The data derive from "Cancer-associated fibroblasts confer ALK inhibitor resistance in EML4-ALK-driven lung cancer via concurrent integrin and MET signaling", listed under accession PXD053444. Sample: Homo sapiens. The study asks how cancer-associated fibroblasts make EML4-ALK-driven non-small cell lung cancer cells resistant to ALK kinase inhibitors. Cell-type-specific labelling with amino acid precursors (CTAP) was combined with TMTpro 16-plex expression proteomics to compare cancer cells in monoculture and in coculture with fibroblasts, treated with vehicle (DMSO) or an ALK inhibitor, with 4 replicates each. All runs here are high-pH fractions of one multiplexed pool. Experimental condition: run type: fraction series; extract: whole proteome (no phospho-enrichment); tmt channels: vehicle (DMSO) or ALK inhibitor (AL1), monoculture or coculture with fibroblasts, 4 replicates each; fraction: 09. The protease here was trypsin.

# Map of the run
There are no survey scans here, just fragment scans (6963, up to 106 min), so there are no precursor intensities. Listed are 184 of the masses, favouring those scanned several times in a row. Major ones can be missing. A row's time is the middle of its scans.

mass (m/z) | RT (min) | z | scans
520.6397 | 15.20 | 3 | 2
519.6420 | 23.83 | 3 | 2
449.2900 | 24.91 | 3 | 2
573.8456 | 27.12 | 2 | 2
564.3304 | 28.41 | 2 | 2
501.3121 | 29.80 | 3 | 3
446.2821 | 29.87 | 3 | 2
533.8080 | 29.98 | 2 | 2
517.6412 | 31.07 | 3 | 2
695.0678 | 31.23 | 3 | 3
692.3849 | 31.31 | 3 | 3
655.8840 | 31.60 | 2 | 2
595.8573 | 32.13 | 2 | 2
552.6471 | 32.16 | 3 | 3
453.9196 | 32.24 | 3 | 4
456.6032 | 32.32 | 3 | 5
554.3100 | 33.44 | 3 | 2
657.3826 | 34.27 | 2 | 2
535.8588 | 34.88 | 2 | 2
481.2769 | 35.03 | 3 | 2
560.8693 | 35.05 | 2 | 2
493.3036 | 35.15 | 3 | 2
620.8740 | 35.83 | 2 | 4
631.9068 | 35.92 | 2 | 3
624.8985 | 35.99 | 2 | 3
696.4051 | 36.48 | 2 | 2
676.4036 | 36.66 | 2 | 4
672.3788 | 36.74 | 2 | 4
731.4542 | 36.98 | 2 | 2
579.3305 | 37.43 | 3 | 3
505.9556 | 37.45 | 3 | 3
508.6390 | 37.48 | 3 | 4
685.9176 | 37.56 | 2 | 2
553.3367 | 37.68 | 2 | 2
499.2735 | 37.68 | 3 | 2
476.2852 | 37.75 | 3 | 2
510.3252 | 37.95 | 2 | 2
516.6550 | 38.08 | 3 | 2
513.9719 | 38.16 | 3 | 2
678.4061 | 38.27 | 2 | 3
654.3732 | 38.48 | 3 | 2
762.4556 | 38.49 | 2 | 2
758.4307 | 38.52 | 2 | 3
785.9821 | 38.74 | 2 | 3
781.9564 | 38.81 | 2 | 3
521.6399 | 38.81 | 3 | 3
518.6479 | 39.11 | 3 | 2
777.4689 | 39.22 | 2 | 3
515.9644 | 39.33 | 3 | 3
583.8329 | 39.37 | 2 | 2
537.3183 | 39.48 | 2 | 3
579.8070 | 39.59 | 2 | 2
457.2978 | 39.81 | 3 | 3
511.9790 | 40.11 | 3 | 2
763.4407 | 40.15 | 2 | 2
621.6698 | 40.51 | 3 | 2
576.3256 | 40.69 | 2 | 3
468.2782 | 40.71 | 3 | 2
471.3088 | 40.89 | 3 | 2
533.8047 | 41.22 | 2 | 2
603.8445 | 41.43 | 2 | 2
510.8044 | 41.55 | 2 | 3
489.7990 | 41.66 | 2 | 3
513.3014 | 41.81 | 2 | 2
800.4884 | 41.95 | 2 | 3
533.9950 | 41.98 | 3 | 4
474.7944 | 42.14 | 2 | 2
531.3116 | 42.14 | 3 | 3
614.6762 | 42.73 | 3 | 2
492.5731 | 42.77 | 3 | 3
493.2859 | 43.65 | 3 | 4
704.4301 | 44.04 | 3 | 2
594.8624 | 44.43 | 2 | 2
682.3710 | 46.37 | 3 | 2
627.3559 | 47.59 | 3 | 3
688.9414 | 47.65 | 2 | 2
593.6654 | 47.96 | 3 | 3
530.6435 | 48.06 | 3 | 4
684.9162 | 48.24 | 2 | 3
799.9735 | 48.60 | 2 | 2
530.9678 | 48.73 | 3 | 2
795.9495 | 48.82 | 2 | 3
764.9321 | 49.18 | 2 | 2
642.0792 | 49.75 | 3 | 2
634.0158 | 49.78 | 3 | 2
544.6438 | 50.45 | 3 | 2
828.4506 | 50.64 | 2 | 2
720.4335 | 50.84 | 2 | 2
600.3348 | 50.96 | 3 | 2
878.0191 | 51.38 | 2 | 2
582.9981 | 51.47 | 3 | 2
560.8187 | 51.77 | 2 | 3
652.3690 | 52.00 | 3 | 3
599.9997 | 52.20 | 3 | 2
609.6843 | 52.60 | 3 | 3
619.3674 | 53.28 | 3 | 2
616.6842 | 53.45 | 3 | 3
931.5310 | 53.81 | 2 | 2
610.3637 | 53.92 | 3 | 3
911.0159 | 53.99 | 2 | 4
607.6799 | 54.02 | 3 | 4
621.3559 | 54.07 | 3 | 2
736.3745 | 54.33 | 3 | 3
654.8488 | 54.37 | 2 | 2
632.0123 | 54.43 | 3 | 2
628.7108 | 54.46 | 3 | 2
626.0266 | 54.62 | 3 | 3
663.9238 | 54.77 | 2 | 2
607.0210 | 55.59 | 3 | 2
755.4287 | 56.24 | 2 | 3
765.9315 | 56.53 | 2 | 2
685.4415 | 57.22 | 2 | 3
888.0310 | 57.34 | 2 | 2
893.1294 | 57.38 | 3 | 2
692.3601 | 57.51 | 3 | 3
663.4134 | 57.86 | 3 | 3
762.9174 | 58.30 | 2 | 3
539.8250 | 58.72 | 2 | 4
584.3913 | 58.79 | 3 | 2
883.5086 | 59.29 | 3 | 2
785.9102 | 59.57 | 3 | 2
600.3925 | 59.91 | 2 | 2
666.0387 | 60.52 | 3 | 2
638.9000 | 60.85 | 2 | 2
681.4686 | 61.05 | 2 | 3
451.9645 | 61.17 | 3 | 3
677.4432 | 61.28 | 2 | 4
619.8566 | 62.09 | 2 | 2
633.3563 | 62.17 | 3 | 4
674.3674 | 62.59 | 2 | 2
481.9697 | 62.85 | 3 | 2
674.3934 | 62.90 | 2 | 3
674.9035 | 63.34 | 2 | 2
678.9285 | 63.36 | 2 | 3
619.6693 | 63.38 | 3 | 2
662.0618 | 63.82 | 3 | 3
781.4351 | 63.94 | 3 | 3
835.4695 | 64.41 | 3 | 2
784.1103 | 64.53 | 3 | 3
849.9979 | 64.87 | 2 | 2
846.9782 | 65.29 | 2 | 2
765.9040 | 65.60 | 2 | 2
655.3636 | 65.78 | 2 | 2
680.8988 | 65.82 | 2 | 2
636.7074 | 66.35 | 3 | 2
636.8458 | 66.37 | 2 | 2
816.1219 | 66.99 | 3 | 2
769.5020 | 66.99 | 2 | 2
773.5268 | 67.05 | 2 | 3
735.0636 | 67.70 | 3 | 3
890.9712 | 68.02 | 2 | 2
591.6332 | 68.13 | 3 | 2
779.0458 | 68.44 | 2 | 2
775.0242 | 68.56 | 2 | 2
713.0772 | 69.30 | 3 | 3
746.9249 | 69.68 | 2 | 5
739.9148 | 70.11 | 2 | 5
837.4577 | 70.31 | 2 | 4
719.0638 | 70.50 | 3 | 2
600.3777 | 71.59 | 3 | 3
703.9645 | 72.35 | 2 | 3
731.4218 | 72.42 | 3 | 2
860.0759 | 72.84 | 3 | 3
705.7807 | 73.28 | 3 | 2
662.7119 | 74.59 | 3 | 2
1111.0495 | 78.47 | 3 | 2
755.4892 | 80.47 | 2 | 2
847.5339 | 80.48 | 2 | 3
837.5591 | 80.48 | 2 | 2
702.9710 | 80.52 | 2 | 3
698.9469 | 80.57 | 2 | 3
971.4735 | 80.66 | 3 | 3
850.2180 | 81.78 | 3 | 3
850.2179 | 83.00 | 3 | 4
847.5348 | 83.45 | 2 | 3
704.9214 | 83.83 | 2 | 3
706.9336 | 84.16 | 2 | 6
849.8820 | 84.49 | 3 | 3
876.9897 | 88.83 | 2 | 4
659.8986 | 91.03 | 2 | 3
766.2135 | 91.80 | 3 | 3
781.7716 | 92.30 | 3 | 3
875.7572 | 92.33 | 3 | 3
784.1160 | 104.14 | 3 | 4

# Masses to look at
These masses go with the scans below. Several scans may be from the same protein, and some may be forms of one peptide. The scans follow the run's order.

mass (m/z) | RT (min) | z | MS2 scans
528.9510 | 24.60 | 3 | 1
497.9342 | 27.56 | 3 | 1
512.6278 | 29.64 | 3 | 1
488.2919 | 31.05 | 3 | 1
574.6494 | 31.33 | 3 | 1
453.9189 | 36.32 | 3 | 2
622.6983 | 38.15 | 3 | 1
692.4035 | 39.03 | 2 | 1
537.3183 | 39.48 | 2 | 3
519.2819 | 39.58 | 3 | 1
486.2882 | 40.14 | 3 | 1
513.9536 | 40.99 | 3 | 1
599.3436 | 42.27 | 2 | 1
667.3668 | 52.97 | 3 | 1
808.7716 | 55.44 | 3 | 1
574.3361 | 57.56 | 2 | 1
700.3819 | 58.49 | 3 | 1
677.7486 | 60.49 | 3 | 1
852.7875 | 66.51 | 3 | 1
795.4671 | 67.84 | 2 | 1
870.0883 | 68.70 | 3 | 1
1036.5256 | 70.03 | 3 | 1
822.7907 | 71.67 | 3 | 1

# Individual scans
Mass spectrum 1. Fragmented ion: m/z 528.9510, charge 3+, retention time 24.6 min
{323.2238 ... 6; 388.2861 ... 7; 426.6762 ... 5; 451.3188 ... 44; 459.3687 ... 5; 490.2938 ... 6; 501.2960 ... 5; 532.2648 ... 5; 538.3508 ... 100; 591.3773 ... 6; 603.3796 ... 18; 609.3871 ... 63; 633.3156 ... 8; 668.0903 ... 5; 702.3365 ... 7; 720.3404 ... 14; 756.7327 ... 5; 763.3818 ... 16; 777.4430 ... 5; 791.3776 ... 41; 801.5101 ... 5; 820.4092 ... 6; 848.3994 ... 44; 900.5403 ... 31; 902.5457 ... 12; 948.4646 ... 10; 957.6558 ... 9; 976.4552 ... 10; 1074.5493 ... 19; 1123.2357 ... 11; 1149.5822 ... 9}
What it could be:
#1 NNRFTSAGQASK[TMTpro] | 99%
Source protein: Heterogeneous nuclear ribonucleoprotein L-like (HNRNPLL, Q8WVV9)
Assigned peaks:
451.3188: y1+
532.2648: b4+
538.3508: y2+
591.3773: y3-H2O+
609.3871: y3+
702.3365: b6-H2O+
720.3404: b6+
763.3818: a7+
777.4430: y5-NH3+
791.3776: b7+
820.4092: a8+
848.3994: b8+
948.4646: a9+
976.4552: b9+

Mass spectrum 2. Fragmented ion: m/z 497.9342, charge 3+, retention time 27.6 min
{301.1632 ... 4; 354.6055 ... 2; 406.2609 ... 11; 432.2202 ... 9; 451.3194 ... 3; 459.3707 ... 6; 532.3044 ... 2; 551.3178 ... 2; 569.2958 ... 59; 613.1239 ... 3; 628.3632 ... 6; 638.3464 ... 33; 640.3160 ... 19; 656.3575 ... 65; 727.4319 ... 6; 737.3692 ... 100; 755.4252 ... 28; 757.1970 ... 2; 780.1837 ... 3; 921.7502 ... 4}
What it could be:
#1 [TMTpro]-TYSVPAHQER | 99%
Source protein: Holocytochrome c-type synthase (HCCS, P53701)
Assigned peaks:
406.2609: b1+
432.2202: y3+
551.3178: b2-H2O+
628.3632: a3+
638.3464: b3-H2O+
640.3160: y5+
656.3575: b3+
727.4319: a4+
737.3692: y6+
755.4252: b4+

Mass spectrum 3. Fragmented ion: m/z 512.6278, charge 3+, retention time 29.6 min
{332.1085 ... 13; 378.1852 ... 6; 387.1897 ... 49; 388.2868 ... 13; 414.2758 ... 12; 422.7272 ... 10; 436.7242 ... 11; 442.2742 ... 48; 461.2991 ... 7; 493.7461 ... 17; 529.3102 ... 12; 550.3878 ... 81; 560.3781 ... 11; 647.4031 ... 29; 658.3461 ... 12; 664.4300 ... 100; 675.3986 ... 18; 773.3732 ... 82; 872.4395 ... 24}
What it could be:
#1 [TMTpro]-HSEDVNVK[TMTpro] | 99%
Source protein: Monocarboxylate transporter 2 (SLC16A7, O60669)
Assigned peaks:
332.1085: internal SED
378.1852: b4-H2O++
387.1897: b4++
414.2758: a1+
436.7242: b5++
442.2742: b1+
493.7461: b6++
550.3878: y2+
647.4031: y3-NH3+
658.3461: b3+
664.4300: y3+
773.3732: b4+
872.4395: b5+

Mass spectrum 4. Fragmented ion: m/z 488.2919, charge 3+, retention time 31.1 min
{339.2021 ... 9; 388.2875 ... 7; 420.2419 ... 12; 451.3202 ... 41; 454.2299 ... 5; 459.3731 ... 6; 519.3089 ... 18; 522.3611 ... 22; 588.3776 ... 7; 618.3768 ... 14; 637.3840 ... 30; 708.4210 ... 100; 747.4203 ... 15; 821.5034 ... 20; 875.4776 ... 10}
What it could be:
#1 [TMTpro]-DVVEQHK[TMTpro] | 90%
Source protein: Tripartite motif-containing protein 3 (TRIM3, O75382) (or a close relative)
Assigned peaks:
420.2419: b1+
451.3202: y1+
519.3089: b2+
588.3776: y2+
618.3768: b3+
747.4203: b4+
875.4776: b5+

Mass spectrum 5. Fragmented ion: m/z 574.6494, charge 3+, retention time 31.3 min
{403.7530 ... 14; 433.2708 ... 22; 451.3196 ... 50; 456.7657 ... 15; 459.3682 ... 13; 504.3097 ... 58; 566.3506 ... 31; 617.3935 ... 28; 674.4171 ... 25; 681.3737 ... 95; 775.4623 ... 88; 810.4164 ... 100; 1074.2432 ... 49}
What it could be:
#1 [TMTpro]-GAAIGTHEDDK[TMTpro] | 99%
Source protein: Inosine-5'-monophosphate dehydrogenase 2 (IMPDH2, P12268)
Assigned peaks:
433.2708: b2+
451.3196: y1+
456.7657: b7++
504.3097: b3+
566.3506: y2+
617.3935: b4+
674.4171: b5+
681.3737: y3+
775.4623: b6+
810.4164: y4+

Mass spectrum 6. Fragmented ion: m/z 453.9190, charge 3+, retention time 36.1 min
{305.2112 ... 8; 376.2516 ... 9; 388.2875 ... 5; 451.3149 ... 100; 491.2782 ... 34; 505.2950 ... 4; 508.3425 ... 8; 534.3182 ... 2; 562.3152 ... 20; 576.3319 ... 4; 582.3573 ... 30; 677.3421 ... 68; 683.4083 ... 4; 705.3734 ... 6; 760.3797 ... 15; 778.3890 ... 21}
What it could be:
#1 [TMTpro]-ADADTMK[TMTpro] | 99%
Source protein: Matrix metalloproteinase-14 (MMP14, P50281)
Assigned peaks:
376.2516: b1+
451.3149: y1+
491.2782: b2+
534.3182: a3+
562.3152: b3+
582.3573: y2+
677.3421: b4+
683.4083: y3+
760.3797: b5-H2O+
778.3890: b5+

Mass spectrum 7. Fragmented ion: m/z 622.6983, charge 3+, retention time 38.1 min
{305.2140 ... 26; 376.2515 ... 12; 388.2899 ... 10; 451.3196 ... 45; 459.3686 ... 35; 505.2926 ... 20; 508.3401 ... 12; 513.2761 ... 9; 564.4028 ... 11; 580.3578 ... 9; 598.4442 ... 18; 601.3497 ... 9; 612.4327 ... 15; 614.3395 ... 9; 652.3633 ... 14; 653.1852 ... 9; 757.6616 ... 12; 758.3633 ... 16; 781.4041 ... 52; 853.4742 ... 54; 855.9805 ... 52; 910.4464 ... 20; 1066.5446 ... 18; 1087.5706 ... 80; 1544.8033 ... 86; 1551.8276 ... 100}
What it could be: no peptide assigned

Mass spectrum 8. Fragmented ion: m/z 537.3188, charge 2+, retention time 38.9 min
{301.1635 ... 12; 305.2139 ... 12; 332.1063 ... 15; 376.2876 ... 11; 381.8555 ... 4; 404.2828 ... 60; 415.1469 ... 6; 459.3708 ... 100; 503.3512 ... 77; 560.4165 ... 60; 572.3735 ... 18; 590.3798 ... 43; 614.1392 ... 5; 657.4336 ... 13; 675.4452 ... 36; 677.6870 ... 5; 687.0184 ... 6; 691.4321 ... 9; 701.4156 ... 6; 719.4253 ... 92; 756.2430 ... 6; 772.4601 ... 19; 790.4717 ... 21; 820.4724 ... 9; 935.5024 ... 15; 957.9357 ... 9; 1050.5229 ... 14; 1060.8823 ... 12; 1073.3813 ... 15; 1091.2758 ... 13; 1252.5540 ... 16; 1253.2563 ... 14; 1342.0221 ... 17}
What it could be: no confident match

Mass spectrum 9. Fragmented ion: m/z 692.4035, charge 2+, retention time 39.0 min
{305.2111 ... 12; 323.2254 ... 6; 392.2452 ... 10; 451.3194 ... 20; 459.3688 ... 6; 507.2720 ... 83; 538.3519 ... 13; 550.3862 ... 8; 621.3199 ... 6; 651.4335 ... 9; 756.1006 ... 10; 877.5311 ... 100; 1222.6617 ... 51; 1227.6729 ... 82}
What it could be:
#1 [TMTpro]-SDPELSK[TMTpro] | 99%
Source protein: Nipped-B-like protein (NIPBL, Q6KC79)
Assigned peaks:
305.2111: whole tag
392.2452: b1+
451.3194: y1+
507.2720: b2+
538.3519: y2+
651.4335: y3+
877.5311: y5+

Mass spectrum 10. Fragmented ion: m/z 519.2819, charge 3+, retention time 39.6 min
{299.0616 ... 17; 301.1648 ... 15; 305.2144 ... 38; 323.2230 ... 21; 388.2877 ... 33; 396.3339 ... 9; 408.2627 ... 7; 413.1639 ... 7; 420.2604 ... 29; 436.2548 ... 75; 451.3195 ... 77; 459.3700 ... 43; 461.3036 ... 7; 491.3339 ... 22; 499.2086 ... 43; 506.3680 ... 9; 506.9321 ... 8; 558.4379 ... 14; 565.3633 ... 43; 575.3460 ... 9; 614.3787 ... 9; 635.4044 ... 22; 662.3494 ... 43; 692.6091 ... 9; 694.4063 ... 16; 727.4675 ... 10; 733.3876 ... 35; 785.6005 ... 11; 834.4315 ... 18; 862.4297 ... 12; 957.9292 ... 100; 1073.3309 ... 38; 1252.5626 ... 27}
What it could be:
#1 [TMTpro]-MPEAEENK[TMTpro] | 99%
Source protein: G1/S-specific cyclin-D1 (CCND1, P24385)
Assigned peaks:
305.2144: whole tag
408.2627: a1+
436.2548: b1+
451.3195: y1+
565.3633: y2+
662.3494: b3+
694.4063: y3+
733.3876: b4+
834.4315: a5+
862.4297: b5+

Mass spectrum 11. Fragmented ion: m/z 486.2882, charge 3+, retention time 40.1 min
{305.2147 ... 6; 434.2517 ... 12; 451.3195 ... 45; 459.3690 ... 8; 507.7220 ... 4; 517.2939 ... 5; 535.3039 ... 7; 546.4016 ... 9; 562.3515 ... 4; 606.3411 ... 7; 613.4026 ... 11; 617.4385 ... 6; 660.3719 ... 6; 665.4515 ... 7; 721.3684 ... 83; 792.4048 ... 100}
What it could be:
#1 [TMTpro]-ETADAITK[TMTpro] | 99%
Source protein: Receptor expression-enhancing protein 5 (REEP5, Q00765)
Assigned peaks:
305.2147: whole tag
434.2517: b1+
451.3195: y1+
517.2939: b2-H2O+
535.3039: b2+
606.3411: b3+
665.4515: y3+
721.3684: b4+
792.4048: b5+

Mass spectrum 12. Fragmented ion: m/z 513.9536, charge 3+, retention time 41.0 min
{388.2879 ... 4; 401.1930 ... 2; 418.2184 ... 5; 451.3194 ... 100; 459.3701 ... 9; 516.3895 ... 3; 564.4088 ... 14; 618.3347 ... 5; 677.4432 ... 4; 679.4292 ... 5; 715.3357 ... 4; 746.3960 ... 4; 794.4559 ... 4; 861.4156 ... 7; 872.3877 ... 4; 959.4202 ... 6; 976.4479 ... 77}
What it could be:
#1 NFRLSQDDIK[TMTpro] | 99%
Source protein: 72 kDa type IV collagenase (MMP2, P08253)
Assigned peaks:
401.1930: b3-NH3+
418.2184: b3+
451.3194: y1+
564.4088: y2+
618.3347: b5+
679.4292: y3+
746.3960: b6+
794.4559: y4+
861.4156: b7+
959.4202: b8-NH3+
976.4479: b8+

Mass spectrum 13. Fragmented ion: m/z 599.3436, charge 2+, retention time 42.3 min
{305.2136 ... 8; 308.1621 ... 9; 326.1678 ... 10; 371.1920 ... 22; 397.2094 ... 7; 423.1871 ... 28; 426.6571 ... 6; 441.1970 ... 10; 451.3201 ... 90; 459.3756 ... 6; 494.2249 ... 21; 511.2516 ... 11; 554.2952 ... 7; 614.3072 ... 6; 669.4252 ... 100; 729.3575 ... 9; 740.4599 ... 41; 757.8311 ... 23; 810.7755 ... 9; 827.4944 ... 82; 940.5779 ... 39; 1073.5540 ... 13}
What it could be: unassigned

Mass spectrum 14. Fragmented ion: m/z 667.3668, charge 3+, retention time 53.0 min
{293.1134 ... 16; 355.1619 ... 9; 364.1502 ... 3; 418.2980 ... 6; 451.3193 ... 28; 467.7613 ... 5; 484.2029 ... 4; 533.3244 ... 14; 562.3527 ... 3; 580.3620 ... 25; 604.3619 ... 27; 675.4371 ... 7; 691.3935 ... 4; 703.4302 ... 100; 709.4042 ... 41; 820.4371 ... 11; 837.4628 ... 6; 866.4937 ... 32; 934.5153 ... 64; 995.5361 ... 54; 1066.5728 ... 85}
What it could be:
#1 [TMTpro]-IDAVYEAPQEEK[TMTpro] | 99%
Source protein: 72 kDa type IV collagenase (MMP2, P08253)
Assigned peaks:
293.1134: internal YE
355.1619: internal PQE
364.1502: internal YEA
418.2980: b1+
451.3193: y1+
467.7613: y5++
484.2029: internal PQEE
533.3244: b2+
562.3527: y2-H2O+
580.3620: y2+
604.3619: b3+
675.4371: a4+
691.3935: y3-H2O+
703.4302: b4+
709.4042: y3+
820.4371: y4-NH3+
837.4628: y4+
866.4937: b5+
934.5153: y5+
995.5361: b6+
1066.5728: b7+

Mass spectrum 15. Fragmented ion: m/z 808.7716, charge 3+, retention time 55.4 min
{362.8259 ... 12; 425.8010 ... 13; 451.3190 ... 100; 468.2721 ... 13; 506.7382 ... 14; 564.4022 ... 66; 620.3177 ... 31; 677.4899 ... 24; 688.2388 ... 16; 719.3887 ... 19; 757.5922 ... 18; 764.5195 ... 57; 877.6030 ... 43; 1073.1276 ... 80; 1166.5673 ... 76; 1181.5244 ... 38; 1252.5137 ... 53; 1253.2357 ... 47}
What it could be:
#1 [TMTpro]-EGEVTTMNHEDLSLLK[TMTpro] | 99%
Source protein: ATP-dependent RNA helicase SUPV3L1, mitochondrial (SUPV3L1, Q8IYB8)
Assigned peaks:
451.3190: y1+
564.4022: y2+
620.3177: b3+
677.4899: y3+
719.3887: b4+
764.5195: y4+
877.6030: y5+
1166.5673: b8+

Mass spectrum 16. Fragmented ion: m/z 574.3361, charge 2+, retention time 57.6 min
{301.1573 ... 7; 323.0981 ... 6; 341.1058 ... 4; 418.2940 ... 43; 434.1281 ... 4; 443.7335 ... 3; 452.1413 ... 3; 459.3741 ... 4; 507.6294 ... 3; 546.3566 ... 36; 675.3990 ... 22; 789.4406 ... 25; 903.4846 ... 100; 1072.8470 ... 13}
What it could be:
#1 [TMTpro]-IQENNII | 95%
Source protein: FAD-dependent oxidoreductase domain-containing protein 1 (FOXRED1, Q96CU9)
Assigned peaks:
418.2940: b1+
546.3566: b2+
675.3990: b3+
789.4406: b4+
903.4846: b5+

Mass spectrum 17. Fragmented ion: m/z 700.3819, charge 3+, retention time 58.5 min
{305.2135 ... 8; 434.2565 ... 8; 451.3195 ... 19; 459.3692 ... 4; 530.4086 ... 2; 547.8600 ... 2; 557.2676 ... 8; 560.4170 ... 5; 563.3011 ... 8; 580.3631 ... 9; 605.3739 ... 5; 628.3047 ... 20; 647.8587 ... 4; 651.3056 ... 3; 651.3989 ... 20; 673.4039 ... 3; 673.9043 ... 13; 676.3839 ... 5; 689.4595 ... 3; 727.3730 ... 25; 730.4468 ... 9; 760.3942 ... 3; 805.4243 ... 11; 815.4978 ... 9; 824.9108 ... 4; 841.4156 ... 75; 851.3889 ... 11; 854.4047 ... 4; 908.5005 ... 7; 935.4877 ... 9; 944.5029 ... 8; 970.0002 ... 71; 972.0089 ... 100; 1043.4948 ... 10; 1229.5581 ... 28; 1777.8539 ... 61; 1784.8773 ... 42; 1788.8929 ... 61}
What it could be:
#1 [TMTpro]-EEIERMVQEAEK[TMTpro] | 99%
Source protein: Heat shock 70 kDa protein 1A (HSPA1A, P0DMV8)
Assigned peaks:
305.2135: whole tag
434.2565: b1+
451.3195: y1+
563.3011: b2+
580.3631: y2+
647.8587: y8++
651.3989: y3+
676.3839: b3+
760.3942: b10++
805.4243: b4+
824.9108: b11++
908.5005: y5+
944.5029: b5-NH3+

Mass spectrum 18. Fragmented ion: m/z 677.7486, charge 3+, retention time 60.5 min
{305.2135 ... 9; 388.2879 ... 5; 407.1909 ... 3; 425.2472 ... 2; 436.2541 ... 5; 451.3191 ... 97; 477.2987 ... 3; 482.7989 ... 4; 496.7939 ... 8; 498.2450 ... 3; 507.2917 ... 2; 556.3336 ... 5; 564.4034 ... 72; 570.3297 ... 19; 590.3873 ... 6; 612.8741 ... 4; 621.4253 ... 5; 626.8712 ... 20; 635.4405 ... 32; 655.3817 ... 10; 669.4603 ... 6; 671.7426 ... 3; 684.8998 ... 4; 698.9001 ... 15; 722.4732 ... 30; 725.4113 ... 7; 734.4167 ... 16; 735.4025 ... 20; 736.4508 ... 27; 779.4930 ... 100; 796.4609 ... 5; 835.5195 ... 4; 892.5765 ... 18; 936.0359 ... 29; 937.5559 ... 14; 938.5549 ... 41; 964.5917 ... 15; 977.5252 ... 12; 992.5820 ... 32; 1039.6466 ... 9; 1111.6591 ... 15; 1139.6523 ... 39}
What it could be:
#1 [TMTpro]-RSFTPVFLGSALK[TMTpro] | 99%
Source protein: Elongation factor G, mitochondrial (GFM1, Q96RP9)
Assigned peaks:
305.2135: whole tag
451.3191: y1+
496.7939: b6++
564.4034: y2+
570.3297: b7++
626.8712: b8++
635.4405: y3+
655.3817: b9++
671.7426: prec-H2O+++
698.9001: b10++
722.4732: y4+
725.4113: b11-H2O++
734.4167: b11++
779.4930: y5+
796.4609: b4+
892.5765: y6+
964.5917: a6+
992.5820: b6+
1039.6466: y7+
1111.6591: a7+
1139.6523: b7+

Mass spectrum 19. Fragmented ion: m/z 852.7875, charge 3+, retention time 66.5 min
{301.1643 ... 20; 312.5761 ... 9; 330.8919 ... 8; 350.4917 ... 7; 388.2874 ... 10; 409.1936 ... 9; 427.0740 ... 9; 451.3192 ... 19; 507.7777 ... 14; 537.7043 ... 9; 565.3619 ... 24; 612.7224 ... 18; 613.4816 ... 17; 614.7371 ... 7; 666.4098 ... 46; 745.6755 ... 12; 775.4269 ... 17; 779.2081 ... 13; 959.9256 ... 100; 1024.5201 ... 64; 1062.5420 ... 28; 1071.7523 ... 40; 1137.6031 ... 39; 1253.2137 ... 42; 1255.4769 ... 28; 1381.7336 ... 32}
What it could be:
#1 [TMTpro]-AVENGSEALMILDDQTNK[TMTpro] | 90%
Source protein: Disabled homolog 2 (DAB2, P98082)
Assigned peaks:
451.3192: y1+
565.3619: y2+
666.4098: y3+
775.4269: b5+
1024.5201: y6+
1062.5420: b8+
1137.6031: y7+
1381.7336: y9+

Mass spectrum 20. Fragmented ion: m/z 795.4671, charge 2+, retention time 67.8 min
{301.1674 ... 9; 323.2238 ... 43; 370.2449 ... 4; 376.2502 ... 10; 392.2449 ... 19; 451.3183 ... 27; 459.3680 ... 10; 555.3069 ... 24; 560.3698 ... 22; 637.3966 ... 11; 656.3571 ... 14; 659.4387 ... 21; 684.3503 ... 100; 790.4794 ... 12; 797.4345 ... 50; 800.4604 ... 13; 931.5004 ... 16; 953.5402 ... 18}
What it could be:
#1 [TMTpro]-AALVMYWK[TMTpro] | 90%
Source protein: Wolframin (WFS1, O76024)
Assigned peaks:
376.2502: b1+
451.3183: y1+
560.3698: b3+
637.3966: y2+
659.4387: b4+
790.4794: b5+
800.4604: y3+
931.5004: y4+
953.5402: b6+

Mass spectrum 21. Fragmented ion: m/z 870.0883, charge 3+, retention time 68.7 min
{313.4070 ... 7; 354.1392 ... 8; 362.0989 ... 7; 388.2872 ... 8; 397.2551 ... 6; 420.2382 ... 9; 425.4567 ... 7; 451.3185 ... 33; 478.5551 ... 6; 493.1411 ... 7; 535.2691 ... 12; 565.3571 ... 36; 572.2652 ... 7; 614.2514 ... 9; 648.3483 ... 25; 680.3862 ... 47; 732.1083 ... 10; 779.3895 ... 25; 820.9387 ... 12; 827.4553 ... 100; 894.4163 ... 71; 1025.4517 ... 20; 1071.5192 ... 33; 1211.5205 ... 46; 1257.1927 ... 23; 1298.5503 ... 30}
What it could be:
#1 [TMTpro]-DDLMDMDASQQNLFDNK[TMTpro] | 99%
Source protein: Huntingtin-interacting protein 1 (HIP1, O00291)
Assigned peaks:
362.0989: internal DMD
420.2382: b1+
451.3185: y1+
493.1411: internal MDMD
535.2691: b2+
565.3571: y2+
648.3483: b3+
680.3862: y3+
779.3895: b4+
827.4553: y4+
894.4163: b5+
1025.4517: b6+
1211.5205: b8+
1298.5503: b9+

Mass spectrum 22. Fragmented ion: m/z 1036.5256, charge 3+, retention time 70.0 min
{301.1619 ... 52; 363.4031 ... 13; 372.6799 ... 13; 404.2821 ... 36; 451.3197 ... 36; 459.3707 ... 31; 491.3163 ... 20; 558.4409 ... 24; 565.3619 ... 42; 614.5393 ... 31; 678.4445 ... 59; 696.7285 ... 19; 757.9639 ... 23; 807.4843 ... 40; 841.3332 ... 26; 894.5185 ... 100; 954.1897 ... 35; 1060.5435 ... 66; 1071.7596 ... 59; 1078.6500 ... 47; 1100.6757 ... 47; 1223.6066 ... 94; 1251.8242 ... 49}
What it could be:
#1 [TMTpro]-VSPEDVEYFNC[Carbamidomethyl]QQELASELNK[TMTpro] | 99%
Source protein: Chromodomain-helicase-DNA-binding protein 2 (CHD2, O14647)
Assigned peaks:
404.2821: b1+
451.3197: y1+
491.3163: b2+
565.3619: y2+
678.4445: y3+
807.4843: y4+
894.5185: y5+
1060.5435: b7+
1078.6500: y7+
1223.6066: b8+

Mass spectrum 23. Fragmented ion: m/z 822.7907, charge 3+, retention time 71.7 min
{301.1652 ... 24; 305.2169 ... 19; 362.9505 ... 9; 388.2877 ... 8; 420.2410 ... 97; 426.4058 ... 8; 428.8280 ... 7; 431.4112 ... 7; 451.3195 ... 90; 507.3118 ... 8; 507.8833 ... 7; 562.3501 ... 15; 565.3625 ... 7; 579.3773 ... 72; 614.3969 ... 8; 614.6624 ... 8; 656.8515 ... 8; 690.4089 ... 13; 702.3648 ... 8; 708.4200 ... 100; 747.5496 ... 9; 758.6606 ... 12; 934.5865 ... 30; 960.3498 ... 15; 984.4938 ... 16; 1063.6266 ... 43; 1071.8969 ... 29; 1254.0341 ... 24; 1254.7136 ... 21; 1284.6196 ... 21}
What it could be:
#1 [TMTpro]-DIRDLLEEDELLEQK[TMTpro] | 90%
Source protein: Tyrosine-protein phosphatase non-receptor type 23 (PTPN23, Q9H3S7)
Assigned peaks:
420.2410: b1+
451.3195: y1+
562.3501: y2-NH3+
579.3773: y2+
690.4089: y3-H2O+
702.3648: b9++
708.4200: y3+
934.5865: y5+
1063.6266: y6+

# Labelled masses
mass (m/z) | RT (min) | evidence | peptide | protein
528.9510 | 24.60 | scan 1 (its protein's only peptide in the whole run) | NNRFTSAGQASK[TMTpro] | HNRNPLL (rests on one peptide)
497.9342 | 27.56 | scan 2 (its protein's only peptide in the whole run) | [TMTpro]-TYSVPAHQER | HCCS (rests on one peptide)
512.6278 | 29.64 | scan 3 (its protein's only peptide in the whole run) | [TMTpro]-HSEDVNVK[TMTpro] | SLC16A7 (rests on one peptide)
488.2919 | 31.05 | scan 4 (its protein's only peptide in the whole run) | [TMTpro]-DVVEQHK[TMTpro] | TRIM3 (or a close relative) (rests on one peptide)
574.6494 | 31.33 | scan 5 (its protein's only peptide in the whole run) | [TMTpro]-GAAIGTHEDDK[TMTpro] | IMPDH2 (rests on one peptide)
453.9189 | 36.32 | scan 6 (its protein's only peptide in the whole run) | [TMTpro]-ADADTMK[TMTpro] | MMP14 (rests on one peptide)
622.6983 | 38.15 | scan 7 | no label | -
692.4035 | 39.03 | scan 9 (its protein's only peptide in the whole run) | [TMTpro]-SDPELSK[TMTpro] | NIPBL (rests on one peptide)
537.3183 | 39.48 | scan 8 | no label | -
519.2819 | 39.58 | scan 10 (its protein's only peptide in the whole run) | [TMTpro]-MPEAEENK[TMTpro] | CCND1 (rests on one peptide)
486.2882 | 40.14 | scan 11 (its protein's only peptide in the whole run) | [TMTpro]-ETADAITK[TMTpro] | REEP5 (rests on one peptide)
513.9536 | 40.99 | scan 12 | NFRLSQDDIK[TMTpro] | MMP2
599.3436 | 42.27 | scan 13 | no label | -
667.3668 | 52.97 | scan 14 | [TMTpro]-IDAVYEAPQEEK[TMTpro] | MMP2
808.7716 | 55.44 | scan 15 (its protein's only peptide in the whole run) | [TMTpro]-EGEVTTMNHEDLSLLK[TMTpro] | SUPV3L1 (rests on one peptide)
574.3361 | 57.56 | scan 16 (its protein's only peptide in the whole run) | [TMTpro]-IQENNII | FOXRED1 (rests on one peptide)
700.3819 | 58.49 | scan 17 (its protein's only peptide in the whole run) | [TMTpro]-EEIERMVQEAEK[TMTpro] | HSPA1A (rests on one peptide)
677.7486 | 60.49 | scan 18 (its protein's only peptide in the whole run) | [TMTpro]-RSFTPVFLGSALK[TMTpro] | GFM1 (rests on one peptide)
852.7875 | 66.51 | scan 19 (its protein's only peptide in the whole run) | [TMTpro]-AVENGSEALMILDDQTNK[TMTpro] | DAB2 (rests on one peptide)
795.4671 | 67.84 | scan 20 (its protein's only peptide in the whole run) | [TMTpro]-AALVMYWK[TMTpro] | WFS1 (rests on one peptide)
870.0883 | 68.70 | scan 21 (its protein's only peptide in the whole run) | [TMTpro]-DDLMDMDASQQNLFDNK[TMTpro] | HIP1 (rests on one peptide)
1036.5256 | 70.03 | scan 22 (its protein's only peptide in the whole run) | [TMTpro]-VSPEDVEYFNC[Carbamidomethyl]QQELASELNK[TMTpro] | CHD2 (rests on one peptide)
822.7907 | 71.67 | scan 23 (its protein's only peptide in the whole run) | [TMTpro]-DIRDLLEEDELLEQK[TMTpro] | PTPN23 (rests on one peptide)

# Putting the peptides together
- Scans 12 and 14: 2 peptides of 72 kDa type IV collagenase (MMP2, P08253). These scans cover residues 430-439 and 520-531 of its 660 residues.